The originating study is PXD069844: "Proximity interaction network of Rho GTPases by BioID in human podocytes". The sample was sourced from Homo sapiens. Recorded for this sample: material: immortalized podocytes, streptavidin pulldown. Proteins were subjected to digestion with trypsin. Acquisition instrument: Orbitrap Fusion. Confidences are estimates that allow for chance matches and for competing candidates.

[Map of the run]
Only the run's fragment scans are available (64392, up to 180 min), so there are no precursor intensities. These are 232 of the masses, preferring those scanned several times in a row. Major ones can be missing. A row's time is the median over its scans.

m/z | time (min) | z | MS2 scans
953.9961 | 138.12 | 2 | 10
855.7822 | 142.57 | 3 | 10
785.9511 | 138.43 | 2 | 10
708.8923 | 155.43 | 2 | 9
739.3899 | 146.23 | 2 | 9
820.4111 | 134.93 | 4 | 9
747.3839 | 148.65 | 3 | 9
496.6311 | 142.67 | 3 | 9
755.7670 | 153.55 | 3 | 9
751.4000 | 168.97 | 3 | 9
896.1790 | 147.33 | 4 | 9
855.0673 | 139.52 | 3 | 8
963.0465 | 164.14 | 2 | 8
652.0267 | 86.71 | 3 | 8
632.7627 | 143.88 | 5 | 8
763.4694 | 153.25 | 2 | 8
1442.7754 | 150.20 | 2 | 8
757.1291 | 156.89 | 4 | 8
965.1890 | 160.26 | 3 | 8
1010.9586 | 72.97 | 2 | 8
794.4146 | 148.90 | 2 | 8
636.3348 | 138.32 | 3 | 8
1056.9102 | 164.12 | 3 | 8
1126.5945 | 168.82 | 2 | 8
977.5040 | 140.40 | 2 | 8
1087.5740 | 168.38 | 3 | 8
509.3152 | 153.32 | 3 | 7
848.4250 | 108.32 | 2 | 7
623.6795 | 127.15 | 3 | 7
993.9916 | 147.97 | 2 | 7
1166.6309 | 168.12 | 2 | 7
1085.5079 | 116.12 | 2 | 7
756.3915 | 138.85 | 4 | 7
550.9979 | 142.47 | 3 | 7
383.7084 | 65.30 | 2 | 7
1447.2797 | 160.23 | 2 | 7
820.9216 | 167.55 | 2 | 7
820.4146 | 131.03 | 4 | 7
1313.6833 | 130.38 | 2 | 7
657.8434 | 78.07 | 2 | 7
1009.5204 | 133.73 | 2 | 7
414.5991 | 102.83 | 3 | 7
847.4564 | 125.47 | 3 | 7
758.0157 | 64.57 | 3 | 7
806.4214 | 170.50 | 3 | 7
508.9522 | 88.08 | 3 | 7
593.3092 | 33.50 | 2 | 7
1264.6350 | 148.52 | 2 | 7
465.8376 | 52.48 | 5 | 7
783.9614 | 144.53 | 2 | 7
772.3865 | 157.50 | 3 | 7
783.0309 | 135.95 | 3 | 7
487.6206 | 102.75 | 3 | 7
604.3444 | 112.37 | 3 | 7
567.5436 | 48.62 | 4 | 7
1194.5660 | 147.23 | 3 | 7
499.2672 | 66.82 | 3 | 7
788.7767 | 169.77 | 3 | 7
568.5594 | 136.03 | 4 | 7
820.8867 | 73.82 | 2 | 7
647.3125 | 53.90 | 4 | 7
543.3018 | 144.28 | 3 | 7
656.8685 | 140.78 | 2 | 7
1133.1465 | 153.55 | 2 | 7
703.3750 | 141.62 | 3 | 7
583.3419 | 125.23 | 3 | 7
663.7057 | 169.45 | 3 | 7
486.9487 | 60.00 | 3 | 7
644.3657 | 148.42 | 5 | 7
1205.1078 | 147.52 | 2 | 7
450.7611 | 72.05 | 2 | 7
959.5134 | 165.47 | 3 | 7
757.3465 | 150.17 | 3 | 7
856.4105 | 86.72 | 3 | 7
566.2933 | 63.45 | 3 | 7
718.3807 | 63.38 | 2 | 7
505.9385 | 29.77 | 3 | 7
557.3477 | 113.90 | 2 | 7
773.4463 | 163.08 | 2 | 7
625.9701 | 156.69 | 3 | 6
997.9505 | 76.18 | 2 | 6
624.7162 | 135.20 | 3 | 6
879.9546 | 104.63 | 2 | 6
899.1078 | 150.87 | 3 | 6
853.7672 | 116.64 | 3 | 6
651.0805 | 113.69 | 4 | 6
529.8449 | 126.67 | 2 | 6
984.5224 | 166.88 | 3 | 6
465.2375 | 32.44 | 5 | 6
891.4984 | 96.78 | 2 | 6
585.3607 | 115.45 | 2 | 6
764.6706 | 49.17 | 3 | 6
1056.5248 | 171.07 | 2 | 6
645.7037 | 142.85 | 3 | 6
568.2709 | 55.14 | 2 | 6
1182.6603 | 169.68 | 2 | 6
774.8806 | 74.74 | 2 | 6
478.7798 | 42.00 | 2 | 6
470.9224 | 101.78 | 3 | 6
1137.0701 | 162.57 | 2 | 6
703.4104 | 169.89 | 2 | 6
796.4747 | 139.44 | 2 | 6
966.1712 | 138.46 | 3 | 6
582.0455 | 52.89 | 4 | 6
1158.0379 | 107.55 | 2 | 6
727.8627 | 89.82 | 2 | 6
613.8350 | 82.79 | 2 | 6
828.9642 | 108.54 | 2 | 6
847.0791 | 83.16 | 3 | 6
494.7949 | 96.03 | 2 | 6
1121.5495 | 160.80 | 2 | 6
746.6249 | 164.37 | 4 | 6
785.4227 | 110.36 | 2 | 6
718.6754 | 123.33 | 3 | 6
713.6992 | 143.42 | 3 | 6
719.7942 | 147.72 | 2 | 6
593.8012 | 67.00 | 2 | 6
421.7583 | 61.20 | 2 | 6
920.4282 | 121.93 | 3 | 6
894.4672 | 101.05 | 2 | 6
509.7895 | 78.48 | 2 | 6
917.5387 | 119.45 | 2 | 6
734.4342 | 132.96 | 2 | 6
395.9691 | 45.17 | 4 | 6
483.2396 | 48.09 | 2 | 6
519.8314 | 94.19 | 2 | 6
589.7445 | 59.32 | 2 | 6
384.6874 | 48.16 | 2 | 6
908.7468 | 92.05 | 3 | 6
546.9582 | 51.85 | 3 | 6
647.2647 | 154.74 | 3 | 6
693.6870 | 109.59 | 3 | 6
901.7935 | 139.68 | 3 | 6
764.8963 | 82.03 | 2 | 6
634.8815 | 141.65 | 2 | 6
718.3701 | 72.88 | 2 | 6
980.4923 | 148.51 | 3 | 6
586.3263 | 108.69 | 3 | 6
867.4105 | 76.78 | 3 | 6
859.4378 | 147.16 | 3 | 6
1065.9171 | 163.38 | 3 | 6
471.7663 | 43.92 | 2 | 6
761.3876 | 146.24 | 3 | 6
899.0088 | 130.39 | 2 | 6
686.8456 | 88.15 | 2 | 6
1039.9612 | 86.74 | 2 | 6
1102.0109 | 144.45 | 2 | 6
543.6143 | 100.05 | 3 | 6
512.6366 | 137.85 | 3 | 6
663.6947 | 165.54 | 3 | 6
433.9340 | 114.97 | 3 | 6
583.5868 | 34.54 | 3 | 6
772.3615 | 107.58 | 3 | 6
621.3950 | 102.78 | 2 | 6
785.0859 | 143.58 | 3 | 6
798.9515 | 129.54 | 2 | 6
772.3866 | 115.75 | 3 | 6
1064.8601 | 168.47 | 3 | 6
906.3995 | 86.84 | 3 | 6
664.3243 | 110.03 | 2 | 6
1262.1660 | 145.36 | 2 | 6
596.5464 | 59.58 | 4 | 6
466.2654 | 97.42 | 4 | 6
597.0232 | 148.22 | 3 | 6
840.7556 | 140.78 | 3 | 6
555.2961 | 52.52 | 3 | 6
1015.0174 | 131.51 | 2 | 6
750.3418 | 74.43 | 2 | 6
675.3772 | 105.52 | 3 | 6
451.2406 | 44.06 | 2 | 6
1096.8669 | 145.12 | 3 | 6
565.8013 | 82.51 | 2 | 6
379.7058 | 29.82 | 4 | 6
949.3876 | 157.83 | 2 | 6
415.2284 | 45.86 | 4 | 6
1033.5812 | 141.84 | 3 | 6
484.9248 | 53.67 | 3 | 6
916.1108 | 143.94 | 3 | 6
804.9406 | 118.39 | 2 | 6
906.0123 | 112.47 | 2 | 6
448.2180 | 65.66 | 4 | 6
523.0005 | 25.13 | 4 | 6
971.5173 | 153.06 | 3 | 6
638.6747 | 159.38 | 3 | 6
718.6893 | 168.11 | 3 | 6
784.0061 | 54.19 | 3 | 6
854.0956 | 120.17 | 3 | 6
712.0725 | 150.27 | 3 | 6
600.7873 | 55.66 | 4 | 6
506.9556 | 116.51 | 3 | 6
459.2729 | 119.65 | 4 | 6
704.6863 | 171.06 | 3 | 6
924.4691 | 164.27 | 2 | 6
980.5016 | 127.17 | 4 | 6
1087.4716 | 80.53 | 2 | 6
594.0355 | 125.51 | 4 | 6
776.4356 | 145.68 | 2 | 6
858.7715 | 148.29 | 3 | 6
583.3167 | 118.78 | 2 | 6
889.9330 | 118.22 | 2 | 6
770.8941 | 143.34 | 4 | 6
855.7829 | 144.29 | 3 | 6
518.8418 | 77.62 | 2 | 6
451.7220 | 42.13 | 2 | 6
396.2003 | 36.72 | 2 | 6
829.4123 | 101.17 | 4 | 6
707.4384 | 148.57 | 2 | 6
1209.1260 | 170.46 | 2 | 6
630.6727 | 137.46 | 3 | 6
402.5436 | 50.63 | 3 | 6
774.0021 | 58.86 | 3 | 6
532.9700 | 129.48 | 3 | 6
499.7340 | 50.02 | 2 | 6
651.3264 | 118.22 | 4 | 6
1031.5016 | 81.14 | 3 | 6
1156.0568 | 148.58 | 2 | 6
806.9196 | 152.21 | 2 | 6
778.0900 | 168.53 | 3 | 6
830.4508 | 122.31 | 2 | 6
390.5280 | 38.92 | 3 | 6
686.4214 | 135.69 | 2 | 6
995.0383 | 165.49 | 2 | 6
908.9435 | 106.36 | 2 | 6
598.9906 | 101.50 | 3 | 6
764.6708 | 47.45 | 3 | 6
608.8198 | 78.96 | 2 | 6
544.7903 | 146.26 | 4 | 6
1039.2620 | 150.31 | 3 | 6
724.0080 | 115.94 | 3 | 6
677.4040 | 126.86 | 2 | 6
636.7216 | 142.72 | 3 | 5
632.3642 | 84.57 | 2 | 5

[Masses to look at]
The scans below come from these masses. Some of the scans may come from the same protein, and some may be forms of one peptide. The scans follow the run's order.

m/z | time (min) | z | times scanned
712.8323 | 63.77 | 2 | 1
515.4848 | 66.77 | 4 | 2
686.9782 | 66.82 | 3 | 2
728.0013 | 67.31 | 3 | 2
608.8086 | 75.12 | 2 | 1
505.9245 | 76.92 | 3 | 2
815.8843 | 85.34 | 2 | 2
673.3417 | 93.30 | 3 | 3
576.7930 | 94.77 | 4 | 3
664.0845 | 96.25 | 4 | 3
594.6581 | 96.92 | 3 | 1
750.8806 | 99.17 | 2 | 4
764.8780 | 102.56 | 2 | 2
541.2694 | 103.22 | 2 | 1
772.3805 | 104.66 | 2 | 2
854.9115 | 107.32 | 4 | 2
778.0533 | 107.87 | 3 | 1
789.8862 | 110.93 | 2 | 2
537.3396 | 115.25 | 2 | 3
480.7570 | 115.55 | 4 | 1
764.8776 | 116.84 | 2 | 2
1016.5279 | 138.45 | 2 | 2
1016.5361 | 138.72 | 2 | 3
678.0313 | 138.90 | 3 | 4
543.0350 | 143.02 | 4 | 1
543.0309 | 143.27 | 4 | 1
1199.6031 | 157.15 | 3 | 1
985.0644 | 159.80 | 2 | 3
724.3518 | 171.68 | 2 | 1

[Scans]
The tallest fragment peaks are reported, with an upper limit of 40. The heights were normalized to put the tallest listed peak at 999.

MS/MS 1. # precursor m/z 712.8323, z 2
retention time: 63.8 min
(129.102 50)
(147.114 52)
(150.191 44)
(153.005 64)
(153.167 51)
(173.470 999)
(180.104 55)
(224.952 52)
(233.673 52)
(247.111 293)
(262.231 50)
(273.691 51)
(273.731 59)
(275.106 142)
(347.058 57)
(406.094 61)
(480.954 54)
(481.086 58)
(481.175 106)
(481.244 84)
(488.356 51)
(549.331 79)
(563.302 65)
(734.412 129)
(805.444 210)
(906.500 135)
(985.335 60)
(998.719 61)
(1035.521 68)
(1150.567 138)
Peptide call: IC[+58.0055]DETANATSTLK
P(correct): 99%
Also possible: nothing close
Protein: Transcription termination factor 1 (TTF1, Q15361)
Fragment matches:
247.111 a2
805.444 y8
275.106 b2
1150.567 y11
906.500 y9
734.412 y7
549.331 y5
1035.521 y10
406.094 internal-C[+58.0055]DE
147.114 y1
129.102 y1-H2O

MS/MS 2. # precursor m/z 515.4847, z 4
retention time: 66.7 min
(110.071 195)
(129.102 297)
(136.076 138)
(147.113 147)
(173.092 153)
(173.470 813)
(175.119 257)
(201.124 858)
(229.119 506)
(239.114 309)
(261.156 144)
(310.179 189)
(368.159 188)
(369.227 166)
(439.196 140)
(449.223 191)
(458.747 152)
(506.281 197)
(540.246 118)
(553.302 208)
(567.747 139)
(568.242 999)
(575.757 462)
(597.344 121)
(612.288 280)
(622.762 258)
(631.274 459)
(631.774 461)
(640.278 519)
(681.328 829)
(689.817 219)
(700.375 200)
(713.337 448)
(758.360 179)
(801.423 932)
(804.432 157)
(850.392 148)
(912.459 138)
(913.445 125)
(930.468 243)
Peptide call: THEAEIVEGENHTYC[+58.0055]IR
P(correct): 99%
Also possible: nothing close
Protein: Filamin-A (FLNA, P21333)
Fragment matches:
568.242 b5
201.124 internal-VE-CO
681.328 b6
640.278 y10++
229.119 internal-VE
575.757 y9++
631.774 y10-H2O++ M+1
631.274 y10-H2O++
713.337 y5
239.114 b2
612.288 y4
175.119 y1
689.817 y11++
110.071 immonium H
449.223 y3
368.159 b3
850.392 y6
439.196 b4
136.076 immonium Y
540.246 a5

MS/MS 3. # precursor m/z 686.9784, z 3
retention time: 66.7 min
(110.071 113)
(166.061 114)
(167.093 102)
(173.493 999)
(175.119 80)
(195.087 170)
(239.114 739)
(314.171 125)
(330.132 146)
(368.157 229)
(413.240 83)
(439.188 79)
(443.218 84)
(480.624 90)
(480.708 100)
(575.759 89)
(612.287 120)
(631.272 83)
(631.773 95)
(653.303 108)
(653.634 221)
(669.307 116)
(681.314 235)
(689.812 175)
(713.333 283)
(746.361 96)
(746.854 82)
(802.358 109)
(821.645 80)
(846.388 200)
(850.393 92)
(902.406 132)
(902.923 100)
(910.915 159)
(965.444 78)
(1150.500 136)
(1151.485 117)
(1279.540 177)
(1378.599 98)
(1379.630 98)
Same neutral mass as scan 2, at another charge and at about the same time. Shared peaks include scan 2's b4, b6, y1, y4, y5, y6, y9++ and y11++.
Peptide call: THEAEIVEGENHTYC[+58.0055]IR
P(correct): 99%
Also possible: nothing close
Protein: Filamin-A (FLNA, P21333)
Fragment matches:
239.114 b2
713.333 y5
681.314 b6
368.157 b3
846.388 y14++
1279.540 y10
689.812 y11++
910.915 y15++
330.132 internal-EAE
1150.500 y9
902.406 y15-NH3++
314.171 internal-AEI
612.287 y4
110.071 immonium H
802.358 y13-NH3++
1378.599 y11
746.361 y12++
631.773 y10-H2O++ M+1
850.393 y6
575.759 y9++
443.218 internal-EAEI
631.272 y10-H2O++
413.240 internal-AEIV
175.119 y1
439.188 b4

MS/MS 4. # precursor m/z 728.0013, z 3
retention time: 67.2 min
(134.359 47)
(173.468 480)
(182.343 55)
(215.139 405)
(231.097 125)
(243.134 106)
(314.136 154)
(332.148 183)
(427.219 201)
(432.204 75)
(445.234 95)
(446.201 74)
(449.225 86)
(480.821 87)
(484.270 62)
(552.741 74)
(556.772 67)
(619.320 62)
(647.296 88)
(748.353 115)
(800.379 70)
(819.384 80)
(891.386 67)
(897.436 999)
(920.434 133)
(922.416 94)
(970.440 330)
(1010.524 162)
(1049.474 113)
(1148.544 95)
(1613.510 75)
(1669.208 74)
Peptide call: LEPANEEHNVETAEDSEIR
P(correct): 90%
Also possible: nothing close
Protein: Transcription termination factor 1 (TTF1, Q15361)
Fragment matches:
215.139 a2
970.440 y17++
920.434 y8
748.353 y6
1049.474 y9
243.134 b2
1148.544 y10
647.296 y17+++
819.384 y7

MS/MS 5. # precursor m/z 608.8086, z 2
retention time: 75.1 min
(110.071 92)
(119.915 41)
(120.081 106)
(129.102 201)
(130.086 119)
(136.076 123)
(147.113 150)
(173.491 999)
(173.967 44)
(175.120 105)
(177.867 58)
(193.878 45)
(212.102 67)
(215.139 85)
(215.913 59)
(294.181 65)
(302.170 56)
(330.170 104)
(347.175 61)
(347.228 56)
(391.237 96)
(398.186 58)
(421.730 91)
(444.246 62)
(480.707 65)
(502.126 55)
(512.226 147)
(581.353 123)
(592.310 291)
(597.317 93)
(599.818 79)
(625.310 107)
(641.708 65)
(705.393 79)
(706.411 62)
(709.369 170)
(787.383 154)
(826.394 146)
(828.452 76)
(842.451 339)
Peptide call: GGPYHIGGSPFK
P(correct): 99%
Also possible: nothing close
Protein: Filamin-A (FLNA, P21333)
Fragment matches:
842.451 y8
592.310 y6
129.102 y1-H2O
147.113 y1
512.226 b5
826.394 b9
136.076 immonium Y
130.086 y1-NH3
625.310 b6
120.081 immonium F
391.237 y3
597.317 a6
110.071 immonium H
421.730 y8++
705.393 y7
212.102 b3
294.181 y2

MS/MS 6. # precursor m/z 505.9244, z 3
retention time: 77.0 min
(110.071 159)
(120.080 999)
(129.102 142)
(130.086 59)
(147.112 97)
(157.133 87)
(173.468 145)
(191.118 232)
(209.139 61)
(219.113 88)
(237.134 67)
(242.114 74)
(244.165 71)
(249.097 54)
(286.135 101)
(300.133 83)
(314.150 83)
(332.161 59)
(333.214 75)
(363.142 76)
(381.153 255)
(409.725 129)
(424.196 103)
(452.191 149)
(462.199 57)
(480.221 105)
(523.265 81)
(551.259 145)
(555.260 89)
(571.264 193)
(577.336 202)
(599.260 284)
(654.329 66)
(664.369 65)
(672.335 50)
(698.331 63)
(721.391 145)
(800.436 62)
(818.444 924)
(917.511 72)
Peptide call: FADQHVPGSPFSVK
P(correct): 99%
Also possible: nothing close
Protein: Filamin-A (FLNA, P21333)
Fragment matches:
120.080 immonium F
818.444 y8
599.260 b5
381.153 internal-DQH
191.118 a2
577.336 y5
571.264 a5
110.071 immonium H
452.191 internal-ADQH
721.391 y7
129.102 y1-H2O
409.725 y8++
480.221 internal-DQHV
147.112 y1
219.113 b2
314.150 internal-SPF-H2O
300.133 b5++
333.214 y3
242.114 internal-PGS
917.511 y9
237.134 internal-HV
664.369 y6
698.331 b6
800.436 y8-H2O
209.139 internal-HV-CO
130.086 y1-NH3
332.161 internal-SPF
462.199 b4

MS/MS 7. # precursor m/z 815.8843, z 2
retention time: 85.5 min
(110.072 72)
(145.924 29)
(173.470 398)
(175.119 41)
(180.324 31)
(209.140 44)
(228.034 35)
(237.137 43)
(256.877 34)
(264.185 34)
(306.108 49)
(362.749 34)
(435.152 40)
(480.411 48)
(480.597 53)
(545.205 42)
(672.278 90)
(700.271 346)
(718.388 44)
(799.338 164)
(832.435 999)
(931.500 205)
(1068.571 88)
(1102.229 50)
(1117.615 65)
Peptide call: [+27.9949]-YNEQHVPGSPFTAR
P(correct): 35%
Also possible: nothing close
Protein: Filamin-A (FLNA, P21333), if the peptide is right
Fragment matches:
832.435 y8
700.271 b5
931.500 y9
799.338 b6
672.278 a5
1068.571 y10
110.072 immonium H
306.108 b2
209.140 internal-HV-CO
237.137 internal-HV
545.205 b4-H2O
175.119 y1
435.152 b3

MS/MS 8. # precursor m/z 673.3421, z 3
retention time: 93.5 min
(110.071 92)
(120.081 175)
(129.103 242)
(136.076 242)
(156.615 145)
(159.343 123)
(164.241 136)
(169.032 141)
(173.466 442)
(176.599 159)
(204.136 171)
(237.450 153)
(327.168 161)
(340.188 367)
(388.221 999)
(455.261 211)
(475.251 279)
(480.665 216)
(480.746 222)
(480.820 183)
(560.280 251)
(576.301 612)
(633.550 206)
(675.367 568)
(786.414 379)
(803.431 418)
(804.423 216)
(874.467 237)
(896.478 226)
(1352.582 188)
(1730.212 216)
Peptide call: IPEISIQDM[+15.9949]TAQVTSPSGK
P(correct): 99%
Also possible: nothing close
Protein: Filamin-A (FLNA, P21333)
Fragment matches:
388.221 y4
576.301 y6
675.367 y7
803.431 y8
340.188 b3
475.251 y5
129.103 y1-H2O
874.467 y9
896.478 b8
204.136 y2

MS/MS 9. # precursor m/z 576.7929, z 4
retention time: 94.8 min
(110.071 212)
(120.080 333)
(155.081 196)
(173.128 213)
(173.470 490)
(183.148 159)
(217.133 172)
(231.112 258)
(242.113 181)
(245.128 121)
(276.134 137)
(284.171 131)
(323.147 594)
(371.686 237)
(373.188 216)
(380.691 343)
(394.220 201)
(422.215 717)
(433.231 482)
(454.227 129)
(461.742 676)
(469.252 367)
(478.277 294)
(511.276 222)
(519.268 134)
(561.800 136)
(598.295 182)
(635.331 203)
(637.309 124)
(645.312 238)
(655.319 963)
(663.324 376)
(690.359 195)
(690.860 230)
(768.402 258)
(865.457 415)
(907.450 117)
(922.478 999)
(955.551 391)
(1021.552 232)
Peptide call: GQHVPGSPFQFTVGPLGEGGAHK
P(correct): 99%
Also possible: nothing close
Protein: Filamin-A (FLNA, P21333) (or a close relative)
Fragment matches:
922.478 y10
655.319 y7
422.215 b4
461.742 y10++
323.147 b3
433.231 y9++
865.457 y9
663.324 b7
469.252 y5
380.691 b8++
120.080 immonium F
768.402 y8
645.312 b7-H2O
371.686 b8-H2O++
1021.552 y11
690.860 y14-H2O++ M+1
511.276 y11++
373.188 internal-PFQ
110.071 immonium H
635.331 y13++
394.220 y4-H2O
155.081 internal-PG
690.359 y14-H2O++
598.295 y6
242.113 internal-PGS
217.133 internal-PF-CO
276.134 internal-FQ
561.800 y12++
519.268 b5
284.171 y2
454.227 b9++
637.309 y7-H2O
245.128 internal-PF
907.450 b9

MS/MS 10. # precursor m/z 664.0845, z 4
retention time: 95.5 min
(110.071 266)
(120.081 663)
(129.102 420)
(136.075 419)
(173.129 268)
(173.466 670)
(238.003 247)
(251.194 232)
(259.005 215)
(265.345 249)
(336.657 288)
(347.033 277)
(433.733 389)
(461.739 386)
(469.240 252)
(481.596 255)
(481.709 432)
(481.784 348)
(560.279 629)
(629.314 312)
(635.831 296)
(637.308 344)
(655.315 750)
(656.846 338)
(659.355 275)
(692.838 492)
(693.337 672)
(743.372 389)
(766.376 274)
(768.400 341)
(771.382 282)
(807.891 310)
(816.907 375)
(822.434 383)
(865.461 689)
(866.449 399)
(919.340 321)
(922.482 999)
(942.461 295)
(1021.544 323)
Peptide call: YK[+58.0055]GQHVPGSPFQFTVGPLGEGGAHK
P(correct): 35%
Also possible: nothing close
Protein: Filamin-A (FLNA, P21333), if the peptide is right
Fragment matches:
922.482 y10
655.315 y7
865.461 y9
693.337 b12++ M+1
120.081 immonium F
692.838 b12++
129.102 y1-H2O
136.075 immonium Y
461.739 y10++
816.907 b14++
637.308 y7-H2O
768.400 y8
1021.544 y11
629.314 b17+++
807.891 b14-H2O++
336.657 b5++
771.382 b6
766.376 b13++
110.071 immonium H

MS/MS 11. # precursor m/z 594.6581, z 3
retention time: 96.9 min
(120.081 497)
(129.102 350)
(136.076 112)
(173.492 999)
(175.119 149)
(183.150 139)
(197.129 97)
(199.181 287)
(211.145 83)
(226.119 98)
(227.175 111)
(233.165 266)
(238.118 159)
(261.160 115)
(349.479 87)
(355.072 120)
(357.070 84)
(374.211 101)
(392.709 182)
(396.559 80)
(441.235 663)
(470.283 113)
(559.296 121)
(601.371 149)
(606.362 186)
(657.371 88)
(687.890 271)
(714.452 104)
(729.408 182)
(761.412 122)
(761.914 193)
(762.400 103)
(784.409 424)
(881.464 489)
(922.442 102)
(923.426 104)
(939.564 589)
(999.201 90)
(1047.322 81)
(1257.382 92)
Peptide call: FLM[+15.9949]YGSKPQIAEIIR
P(correct): 99%
Also possible: nothing close
Protein: Pumilio homolog 3 (PUM3, Q15397)
Fragment matches:
939.564 y8
120.081 immonium F
687.890 y12++
233.165 a2
761.914 y13++ M+1
606.362 y11++
729.408 y13-CH4SO++
175.119 y1
601.371 y5
761.412 y13++
261.160 b2
470.283 y8++
136.076 immonium Y
714.452 y6
923.426 b8-NH3
922.442 b8-H2O

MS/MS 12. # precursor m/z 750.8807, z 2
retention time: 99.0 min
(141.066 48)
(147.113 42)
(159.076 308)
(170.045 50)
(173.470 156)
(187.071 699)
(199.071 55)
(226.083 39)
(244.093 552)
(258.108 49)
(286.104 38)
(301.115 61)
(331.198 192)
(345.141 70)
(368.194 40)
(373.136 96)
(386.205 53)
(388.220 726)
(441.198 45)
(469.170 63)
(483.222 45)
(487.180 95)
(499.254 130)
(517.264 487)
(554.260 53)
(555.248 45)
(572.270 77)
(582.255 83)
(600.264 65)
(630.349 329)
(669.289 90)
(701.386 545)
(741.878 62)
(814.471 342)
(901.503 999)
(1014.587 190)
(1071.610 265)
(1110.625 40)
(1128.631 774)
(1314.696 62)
Peptide call: DAGEGGLSLAIEGPSK
P(correct): 99%
Also possible: nothing close
Protein: Filamin-A (FLNA, P21333)
Fragment matches:
901.503 y9
1128.631 y12
388.220 y4
187.071 b2
244.093 b3
701.386 y7
517.264 y5
814.471 y8
630.349 y6
159.076 a2
1071.610 y11
331.198 y3
1014.587 y10
499.254 y5-H2O
373.136 b4
487.180 b6
669.289 b8-H2O
582.255 b7-H2O
572.270 a7
345.141 a4
600.264 b7
469.170 b6-H2O
741.878 p-H2O++
1314.696 y14
301.115 internal-GEGG
258.108 internal-AGE
147.113 y1
1110.625 y12-H2O
226.083 b3-H2O

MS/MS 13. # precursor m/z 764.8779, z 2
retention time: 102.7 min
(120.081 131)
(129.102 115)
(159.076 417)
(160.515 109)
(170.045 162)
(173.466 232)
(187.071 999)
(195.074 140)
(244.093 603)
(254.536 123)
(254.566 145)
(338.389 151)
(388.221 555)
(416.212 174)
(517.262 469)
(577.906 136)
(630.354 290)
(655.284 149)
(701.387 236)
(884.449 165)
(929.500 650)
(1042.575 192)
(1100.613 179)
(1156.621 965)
Relative to scan 12, the neutral mass is about 27.99 Da heavier. The peaks in common include scan 12's b2, b3, y4, y5, y6 and y7. Moved by the same mass: that scan's y9 to 929.500, y10 to 1042.575, y12 to 1156.621.
Peptide call: DAGEGGLS[+27.9949]LAIEGPSK
P(correct): 90%
Also possible: nothing close
Protein: Filamin-A (FLNA, P21333)
Fragment matches:
187.071 b2
1156.621 y12
929.500 y9
244.093 b3
388.221 y4
517.262 y5
159.076 a2
630.354 y6
701.387 y7
1042.575 y10
129.102 y1-H2O

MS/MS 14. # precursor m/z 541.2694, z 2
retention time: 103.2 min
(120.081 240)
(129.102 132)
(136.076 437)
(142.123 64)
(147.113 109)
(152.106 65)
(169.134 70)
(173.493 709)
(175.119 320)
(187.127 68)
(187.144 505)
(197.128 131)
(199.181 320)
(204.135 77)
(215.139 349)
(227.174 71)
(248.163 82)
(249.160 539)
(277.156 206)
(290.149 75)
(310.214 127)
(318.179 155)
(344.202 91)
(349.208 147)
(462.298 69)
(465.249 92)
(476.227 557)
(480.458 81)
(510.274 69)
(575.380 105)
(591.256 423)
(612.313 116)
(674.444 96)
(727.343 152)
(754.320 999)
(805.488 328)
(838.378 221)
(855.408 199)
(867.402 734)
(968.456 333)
Peptide call: LTIYDWDR
P(correct): 99%
Also possible: nothing close
Protein: Myoferlin (MYOF, Q9NZM1)
Fragment matches:
754.320 y5
867.402 y6
476.227 y3
249.160 internal-IY-CO
187.144 a2
136.076 immonium Y
591.256 y4
215.139 b2
968.456 y7
175.119 y1
277.156 internal-IY
197.128 b2-H2O
310.214 b3-H2O
290.149 y2
Further peaks fit a co-eluting peptide: LLQDFFNGK (2+, m/z 541.29): y1 147.113, y2 204.135, y3 318.179, y4 465.249, y5 612.313, y6 727.343, y7 855.408

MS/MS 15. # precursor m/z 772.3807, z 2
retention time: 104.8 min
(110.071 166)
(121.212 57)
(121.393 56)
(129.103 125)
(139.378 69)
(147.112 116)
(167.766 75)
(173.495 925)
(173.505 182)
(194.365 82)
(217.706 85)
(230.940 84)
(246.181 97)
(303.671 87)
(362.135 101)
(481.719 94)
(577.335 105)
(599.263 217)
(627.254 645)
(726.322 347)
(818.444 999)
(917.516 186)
Peptide call: [+27.9949]-FADQHVPGSPFSVK
P(correct): 40%
Also possible: nothing close
Protein: Filamin-A (FLNA, P21333), if the peptide is right
Fragment matches:
818.444 y8
627.254 b5
726.322 b6
917.516 y9
110.071 immonium H
129.103 y1-H2O
147.112 y1
577.335 y5
362.135 b3
246.181 y2

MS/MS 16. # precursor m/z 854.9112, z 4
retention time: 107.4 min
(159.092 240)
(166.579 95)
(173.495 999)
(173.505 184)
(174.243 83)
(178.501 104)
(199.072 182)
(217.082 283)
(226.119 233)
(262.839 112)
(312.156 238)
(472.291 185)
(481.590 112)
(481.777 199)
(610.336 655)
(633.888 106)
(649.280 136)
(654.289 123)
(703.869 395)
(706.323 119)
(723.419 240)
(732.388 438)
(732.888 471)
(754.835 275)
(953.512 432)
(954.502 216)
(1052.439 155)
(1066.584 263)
Peptide call: DTLPQSESHQEESWLSVGPGGEITELPASAHK
P(correct): 60%
Also possible: nothing close
Protein: Transcription termination factor 1 (TTF1, Q15361), if the peptide is right
Fragment matches:
610.336 y6
732.888 y15++ M+1
732.388 y15++
953.512 y9
703.869 y14++
217.082 b2
1066.584 y10
723.419 y7
159.092 immonium W
312.156 b3-H2O
226.119 internal-PQ
199.072 b2-H2O

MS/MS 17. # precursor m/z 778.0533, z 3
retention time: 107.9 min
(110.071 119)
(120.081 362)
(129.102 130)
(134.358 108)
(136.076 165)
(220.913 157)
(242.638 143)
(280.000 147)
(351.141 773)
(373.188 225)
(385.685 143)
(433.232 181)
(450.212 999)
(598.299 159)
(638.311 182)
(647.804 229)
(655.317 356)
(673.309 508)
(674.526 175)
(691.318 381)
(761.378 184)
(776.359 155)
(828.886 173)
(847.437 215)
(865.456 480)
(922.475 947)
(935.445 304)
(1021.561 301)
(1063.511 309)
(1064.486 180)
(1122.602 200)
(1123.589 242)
Compared with scan 9, the neutral mass is about 28.00 Da heavier. The peaks in common include that scan's y6, y7, y9, y9++, y10 and y11. Moved by the same mass: scan 9's b3 to 351.141, b4 to 450.212, b7 to 691.318, b9 to 935.445.
Peptide call: [+27.9949]-GQHVPGSPFQFTVGPLGEGGAHK
P(correct): 90%
Also possible: nothing close
Protein: Filamin-A (FLNA, P21333) (or a close relative)
Fragment matches:
450.212 b4
922.475 y10
351.141 b3
673.309 b7-H2O
865.456 y9
691.318 b7
120.081 immonium F
655.317 y7
1063.511 b10
935.445 b9
1021.561 y11
647.804 b12-NH3++
373.188 internal-PFQ
847.437 y9-H2O
1122.602 y12
433.232 y9++
598.299 y6
385.685 b8-H2O++
129.102 y1-H2O
110.071 immonium H

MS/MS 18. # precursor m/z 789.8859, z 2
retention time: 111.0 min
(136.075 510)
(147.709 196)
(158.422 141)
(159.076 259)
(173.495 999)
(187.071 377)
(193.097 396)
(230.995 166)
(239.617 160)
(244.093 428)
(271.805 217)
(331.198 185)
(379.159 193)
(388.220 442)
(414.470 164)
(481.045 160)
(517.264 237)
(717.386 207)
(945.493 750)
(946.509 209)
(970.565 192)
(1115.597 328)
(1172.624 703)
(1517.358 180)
Peptide call: DAGYGGLS[+27.9949]LSIEGPSK
P(correct): 85%
Also possible: nothing close
Protein: Filamin-A (FLNA, P21333)
Fragment matches:
945.493 y9
1172.624 y12
136.075 immonium Y
388.220 y4
244.093 b3
187.071 b2
1115.597 y11
159.076 a2
517.264 y5
717.386 y7
331.198 y3

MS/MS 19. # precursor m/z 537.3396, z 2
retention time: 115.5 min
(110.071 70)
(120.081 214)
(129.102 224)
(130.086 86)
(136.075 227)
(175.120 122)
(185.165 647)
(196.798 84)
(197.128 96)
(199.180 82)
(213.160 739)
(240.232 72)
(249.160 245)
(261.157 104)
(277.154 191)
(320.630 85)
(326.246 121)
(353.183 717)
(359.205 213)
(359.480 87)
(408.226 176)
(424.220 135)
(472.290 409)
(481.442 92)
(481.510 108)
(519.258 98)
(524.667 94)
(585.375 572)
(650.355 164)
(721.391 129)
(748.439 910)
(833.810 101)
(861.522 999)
Peptide call: VLLYLLSPR
P(correct): 99%
Also possible: nothing close
Protein: Pumilio homolog 3 (PUM3, Q15397)
Fragment matches:
861.522 y7
748.439 y6
213.160 b2
185.165 a2
585.375 y5
472.290 y4
249.160 internal-LY-CO
136.075 immonium Y
359.205 y3
277.154 internal-LY
175.120 y1
326.246 b3

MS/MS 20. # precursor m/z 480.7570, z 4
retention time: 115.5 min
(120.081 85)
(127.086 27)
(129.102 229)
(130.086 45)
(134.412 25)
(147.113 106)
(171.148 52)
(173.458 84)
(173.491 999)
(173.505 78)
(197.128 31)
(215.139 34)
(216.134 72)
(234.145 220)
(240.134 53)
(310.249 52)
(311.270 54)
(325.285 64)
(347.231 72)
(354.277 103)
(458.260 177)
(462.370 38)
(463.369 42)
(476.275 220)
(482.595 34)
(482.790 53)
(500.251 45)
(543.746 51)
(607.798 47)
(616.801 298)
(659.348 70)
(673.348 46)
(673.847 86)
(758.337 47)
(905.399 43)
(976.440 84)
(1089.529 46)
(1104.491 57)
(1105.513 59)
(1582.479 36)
Peptide call: KQAFEELRDDLVELSK
P(correct): 90%
Also possible: nothing close
Protein: Pumilio homolog 3 (PUM3, Q15397)
Fragment matches:
616.801 b10++
129.102 y1-H2O
476.275 y4
234.145 y2
458.260 y4-H2O
147.113 y1
120.081 b2-H2O++
216.134 y2-H2O
347.231 y3
240.134 b2-NH3
607.798 b10-H2O++
673.348 b11++
130.086 y1-NH3
500.251 internal-LRDD
482.595 y12+++

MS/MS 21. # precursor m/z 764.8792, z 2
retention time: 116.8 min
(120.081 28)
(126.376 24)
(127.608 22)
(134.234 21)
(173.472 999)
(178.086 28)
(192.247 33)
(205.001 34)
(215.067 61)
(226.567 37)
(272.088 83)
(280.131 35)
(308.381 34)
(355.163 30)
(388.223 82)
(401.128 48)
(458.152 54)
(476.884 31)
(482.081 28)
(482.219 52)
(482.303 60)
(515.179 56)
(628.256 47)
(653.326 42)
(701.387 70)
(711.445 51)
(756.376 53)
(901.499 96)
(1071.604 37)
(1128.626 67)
Against scan 12, this peptide measures about 28.00 Da heavier. The peaks in common include that scan's y4, y7, y9, y11 and y12. Shifted by that mass: that scan's b2 to 215.067, b3 to 272.088, b4 to 401.128, b6 to 515.179, b7 to 628.256.
Peptide call: [+27.9949]-DAGEGGLSLAIEGPSK
P(correct): 90%
Also possible: nothing close
Protein: Filamin-A (FLNA, P21333)
Fragment matches:
901.499 y9
272.088 b3
388.223 y4
701.387 y7
1128.626 y12
215.067 b2
515.179 b6
458.152 b5
401.128 b4
628.256 b7
1071.604 y11

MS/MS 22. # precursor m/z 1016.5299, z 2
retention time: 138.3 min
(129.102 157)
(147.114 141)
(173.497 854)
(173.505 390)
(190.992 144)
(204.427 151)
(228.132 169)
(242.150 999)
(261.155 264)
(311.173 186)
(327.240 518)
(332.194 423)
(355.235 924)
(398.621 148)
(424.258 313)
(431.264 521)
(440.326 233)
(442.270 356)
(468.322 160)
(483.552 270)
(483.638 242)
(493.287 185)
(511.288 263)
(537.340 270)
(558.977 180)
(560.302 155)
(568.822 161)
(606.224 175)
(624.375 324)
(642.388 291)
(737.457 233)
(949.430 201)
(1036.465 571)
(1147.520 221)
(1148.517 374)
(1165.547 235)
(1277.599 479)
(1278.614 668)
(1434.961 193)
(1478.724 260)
Peptide call: GAIILSSLLQSC[+58.0055]DLEVANK
P(correct): 90%
Also possible: nothing close
Protein: Pumilio homolog 3 (PUM3, Q15397)
Fragment matches:
242.150 b3
355.235 b4
1036.465 y9
431.264 y4
327.240 a4
1277.599 y11
332.194 y3
442.270 internal-SLLQ
624.375 b7-H2O
642.388 b7
537.340 b6-H2O
261.155 y2
440.326 a5
737.457 b8-H2O
949.430 y8
468.322 b5
129.102 y1-H2O
560.302 y5
147.114 y1

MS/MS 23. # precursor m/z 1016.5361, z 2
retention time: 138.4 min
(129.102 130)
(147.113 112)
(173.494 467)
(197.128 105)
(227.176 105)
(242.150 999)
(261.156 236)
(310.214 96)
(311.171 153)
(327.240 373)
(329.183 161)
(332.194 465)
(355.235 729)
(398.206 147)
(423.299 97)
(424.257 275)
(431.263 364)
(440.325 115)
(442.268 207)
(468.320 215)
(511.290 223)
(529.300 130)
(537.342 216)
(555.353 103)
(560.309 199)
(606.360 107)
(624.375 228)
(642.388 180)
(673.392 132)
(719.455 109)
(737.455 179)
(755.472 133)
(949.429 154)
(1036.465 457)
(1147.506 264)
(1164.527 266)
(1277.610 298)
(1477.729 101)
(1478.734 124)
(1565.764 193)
The same precursor as scan 22 and at about the same time. Shared peaks include that scan's y1, y2, y3, y4, y5, y8, y9 and y11.
Peptide call: GAIILSSLLQSC[+58.0055]DLEVANK
P(correct): 99%
Also possible: nothing close
Protein: Pumilio homolog 3 (PUM3, Q15397)
Fragment matches:
242.150 b3
355.235 b4
332.194 y3
1036.465 y9
327.240 a4
431.263 y4
1277.610 y11
1164.527 y10
1147.506 y10-NH3
261.156 y2
624.375 b7-H2O
537.342 b6-H2O
468.320 b5
442.268 internal-SLLQ
560.309 y5
642.388 b7
737.455 b8-H2O
329.183 internal-LQS
949.429 y8
311.171 internal-LQS-H2O
755.472 b8
673.392 y6
129.102 y1-H2O
1478.734 y13 M+1
440.325 a5
147.113 y1
227.176 internal-II
555.353 b6
1477.729 y13

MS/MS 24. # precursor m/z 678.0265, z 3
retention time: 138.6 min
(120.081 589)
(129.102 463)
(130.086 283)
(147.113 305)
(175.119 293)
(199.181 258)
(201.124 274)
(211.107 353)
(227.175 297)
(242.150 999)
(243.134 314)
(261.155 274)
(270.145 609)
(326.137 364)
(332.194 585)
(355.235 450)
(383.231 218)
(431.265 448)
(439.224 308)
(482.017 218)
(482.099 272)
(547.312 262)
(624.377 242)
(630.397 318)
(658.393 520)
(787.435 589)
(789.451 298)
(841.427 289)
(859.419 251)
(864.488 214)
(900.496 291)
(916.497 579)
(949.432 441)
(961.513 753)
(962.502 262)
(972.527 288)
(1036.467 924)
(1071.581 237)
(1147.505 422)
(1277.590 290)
The same neutral mass as scan 23, in a different charge state and at about the same time. Shared peaks include scan 23's b3, b4, y1, y2, y3, y4, y8 and y9.
Peptide call: GAIILSSLLQSC[+58.0055]DLEVANK
P(correct): 99%
Also possible: nothing close
Protein: Pumilio homolog 3 (PUM3, Q15397)
Fragment matches:
242.150 b3
1036.467 y9
332.194 y3
129.102 y1-H2O
355.235 b4
431.265 y4
949.432 y8
1147.505 y10-NH3
147.113 y1
130.086 y1-NH3
261.155 y2
624.377 b7-H2O

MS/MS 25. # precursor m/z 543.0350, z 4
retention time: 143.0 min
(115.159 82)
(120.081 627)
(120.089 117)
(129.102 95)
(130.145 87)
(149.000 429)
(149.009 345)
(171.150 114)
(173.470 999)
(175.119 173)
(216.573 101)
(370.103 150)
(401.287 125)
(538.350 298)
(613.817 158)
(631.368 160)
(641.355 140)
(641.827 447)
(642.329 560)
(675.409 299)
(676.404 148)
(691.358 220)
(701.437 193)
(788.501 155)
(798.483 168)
Peptide call: LPSETIFVGC[+58.0055]EFLHHLLR
P(correct): 90%
Also possible: nothing close
Protein: Gem-associated protein 4 (GEMIN4, P57678)
Fragment matches:
120.081 immonium F
642.329 y10++ M+1
641.827 y10++
675.409 y5
538.350 y4
691.358 y11++
175.119 y1
788.501 y6
641.355 b6
401.287 y3

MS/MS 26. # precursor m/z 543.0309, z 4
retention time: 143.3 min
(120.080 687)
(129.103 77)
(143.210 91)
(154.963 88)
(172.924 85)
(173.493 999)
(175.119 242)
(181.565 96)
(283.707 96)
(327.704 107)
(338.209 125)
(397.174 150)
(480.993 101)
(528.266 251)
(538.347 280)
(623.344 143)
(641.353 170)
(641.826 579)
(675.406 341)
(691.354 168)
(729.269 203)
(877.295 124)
The same precursor as scan 25 and at about the same time. The peaks in common include that scan's b6, y1, y4, y5, y10++ and y11++.
Peptide call: LPSETIFVGC[+58.0055]EFLHHLLR
P(correct): 90%
Also possible: nothing close
Protein: Gem-associated protein 4 (GEMIN4, P57678)
Fragment matches:
120.080 immonium F
641.826 y10++
675.406 y5
538.347 y4
528.266 b5
175.119 y1
641.353 b6
691.354 y11++
623.344 b6-H2O
338.209 y5++

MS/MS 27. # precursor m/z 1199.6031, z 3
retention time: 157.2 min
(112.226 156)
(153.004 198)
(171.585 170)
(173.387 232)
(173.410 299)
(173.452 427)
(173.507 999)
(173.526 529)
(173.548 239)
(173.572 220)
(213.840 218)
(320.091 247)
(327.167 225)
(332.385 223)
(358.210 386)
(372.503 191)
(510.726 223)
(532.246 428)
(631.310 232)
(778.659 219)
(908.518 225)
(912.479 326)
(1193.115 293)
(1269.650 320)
Peptide call: SAC[+58.0055]VLVSDILGSATGDVQPTM[+15.9949]NAIASLAATGLHPGGK
P(correct): 60%
Also possible: nothing close
Protein: Pumilio homolog 3 (PUM3, Q15397), if the peptide is right
Fragment matches:
532.246 b5
358.210 y4
1269.650 y27++
320.091 b3
631.310 b6
327.167 internal-QPT

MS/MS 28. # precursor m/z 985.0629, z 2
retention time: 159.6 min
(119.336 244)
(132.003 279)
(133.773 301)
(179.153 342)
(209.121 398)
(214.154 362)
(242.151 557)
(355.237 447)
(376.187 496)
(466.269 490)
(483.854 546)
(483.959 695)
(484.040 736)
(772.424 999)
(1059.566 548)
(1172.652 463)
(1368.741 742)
Peptide call: QIIISEIISSLPSIVNDK
P(correct): 90%
Also possible: nothing close
Protein: Pumilio homolog 3 (PUM3, Q15397)
Fragment matches:
772.424 y7
242.151 b2
1059.566 y10
376.187 y3
1172.652 y11
355.237 b3
214.154 a2

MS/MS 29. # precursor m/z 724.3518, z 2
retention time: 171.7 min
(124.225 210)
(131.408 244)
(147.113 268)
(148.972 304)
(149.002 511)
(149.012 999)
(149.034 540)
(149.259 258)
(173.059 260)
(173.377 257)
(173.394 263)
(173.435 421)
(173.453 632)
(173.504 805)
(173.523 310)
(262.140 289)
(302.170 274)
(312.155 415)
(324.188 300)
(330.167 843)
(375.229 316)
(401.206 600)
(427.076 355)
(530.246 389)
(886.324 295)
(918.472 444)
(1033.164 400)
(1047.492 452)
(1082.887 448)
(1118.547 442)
Peptide call: [+27.9949]-STLAEIEDWLDK
P(correct): 85%
Also possible: nothing close
Protein: Myoferlin (MYOF, Q9NZM1)
Fragment matches:
330.167 b3
401.206 b4
1047.492 y8
918.472 y7
1118.547 y9
312.155 b3-H2O
530.246 b5
375.229 y3
262.140 y2
302.170 a3
147.113 y1

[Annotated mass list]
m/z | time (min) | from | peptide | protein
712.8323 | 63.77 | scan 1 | IC[+58.0055]DETANATSTLK | TTF1
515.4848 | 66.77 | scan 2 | THEAEIVEGENHTYC[+58.0055]IR | FLNA
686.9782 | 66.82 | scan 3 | THEAEIVEGENHTYC[+58.0055]IR | FLNA
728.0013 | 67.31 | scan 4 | LEPANEEHNVETAEDSEIR | TTF1
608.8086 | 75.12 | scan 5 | GGPYHIGGSPFK | FLNA
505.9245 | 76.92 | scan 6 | FADQHVPGSPFSVK | FLNA
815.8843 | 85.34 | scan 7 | [+27.9949]-YNEQHVPGSPFTAR (only a guess) | FLNA, if the peptide is right
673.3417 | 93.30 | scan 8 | IPEISIQDM[+15.9949]TAQVTSPSGK | FLNA
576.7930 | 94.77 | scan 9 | GQHVPGSPFQFTVGPLGEGGAHK | FLNA (or a close relative)
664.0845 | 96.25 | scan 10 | YK[+58.0055]GQHVPGSPFQFTVGPLGEGGAHK (only a guess) | FLNA, if the peptide is right
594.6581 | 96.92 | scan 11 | FLM[+15.9949]YGSKPQIAEIIR | PUM3
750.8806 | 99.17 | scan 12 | DAGEGGLSLAIEGPSK | FLNA
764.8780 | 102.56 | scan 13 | DAGEGGLS[+27.9949]LAIEGPSK | FLNA
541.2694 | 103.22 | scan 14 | LTIYDWDR | MYOF
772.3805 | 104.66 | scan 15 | [+27.9949]-FADQHVPGSPFSVK (only a guess) | FLNA, if the peptide is right
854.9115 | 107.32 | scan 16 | DTLPQSESHQEESWLSVGPGGEITELPASAHK (uncertain) | TTF1, if the peptide is right
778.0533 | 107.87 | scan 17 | [+27.9949]-GQHVPGSPFQFTVGPLGEGGAHK | FLNA (or a close relative)
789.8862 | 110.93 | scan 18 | DAGYGGLS[+27.9949]LSIEGPSK | FLNA
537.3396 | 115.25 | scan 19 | VLLYLLSPR | PUM3
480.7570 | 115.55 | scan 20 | KQAFEELRDDLVELSK | PUM3
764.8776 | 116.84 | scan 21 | [+27.9949]-DAGEGGLSLAIEGPSK | FLNA
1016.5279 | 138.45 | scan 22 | GAIILSSLLQSC[+58.0055]DLEVANK | PUM3
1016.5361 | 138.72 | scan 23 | GAIILSSLLQSC[+58.0055]DLEVANK | PUM3
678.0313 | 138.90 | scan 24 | GAIILSSLLQSC[+58.0055]DLEVANK | PUM3
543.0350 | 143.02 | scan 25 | LPSETIFVGC[+58.0055]EFLHHLLR | GEMIN4
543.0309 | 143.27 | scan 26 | LPSETIFVGC[+58.0055]EFLHHLLR | GEMIN4
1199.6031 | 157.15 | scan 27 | SAC[+58.0055]VLVSDILGSATGDVQPTM[+15.9949]NAIASLAATGLHPGGK (uncertain) | PUM3, if the peptide is right
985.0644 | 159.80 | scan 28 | QIIISEIISSLPSIVNDK | PUM3
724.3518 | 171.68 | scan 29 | [+27.9949]-STLAEIEDWLDK | MYOF

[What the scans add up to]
- Scans 1 and 4: 2 peptides of Transcription termination factor 1 (TTF1, Q15361). These scans cover residues 72-84 and 457-475 of its 905 residues. Scan 16 may belong here too.
- Scans 2, 3, 5, 6, 8, 9, 12, 13, 17, 18 and 21: 7 peptides of Filamin-A (FLNA, P21333). These scans cover residues 1892-1907, 2074-2089, 2120-2133, 2166-2201, 2218-2240 and 2502-2513 of its 2647 residues. 1 of the peptides could also come from a close relative. Scans 7, 10 and 15 may belong here too.
- Scans 11, 19, 20, 22, 23, 24 and 28: 5 peptides of Pumilio homolog 3 (PUM3, Q15397). These scans cover residues 196-211, 222-236, 419-436, 441-449 and 599-617 of its 648 residues. Scan 27 may belong here too.
- Scans 14 and 29: 2 peptides of Myoferlin (MYOF, Q9NZM1). These scans cover residues 440-447 and 749-760 of its 2061 residues.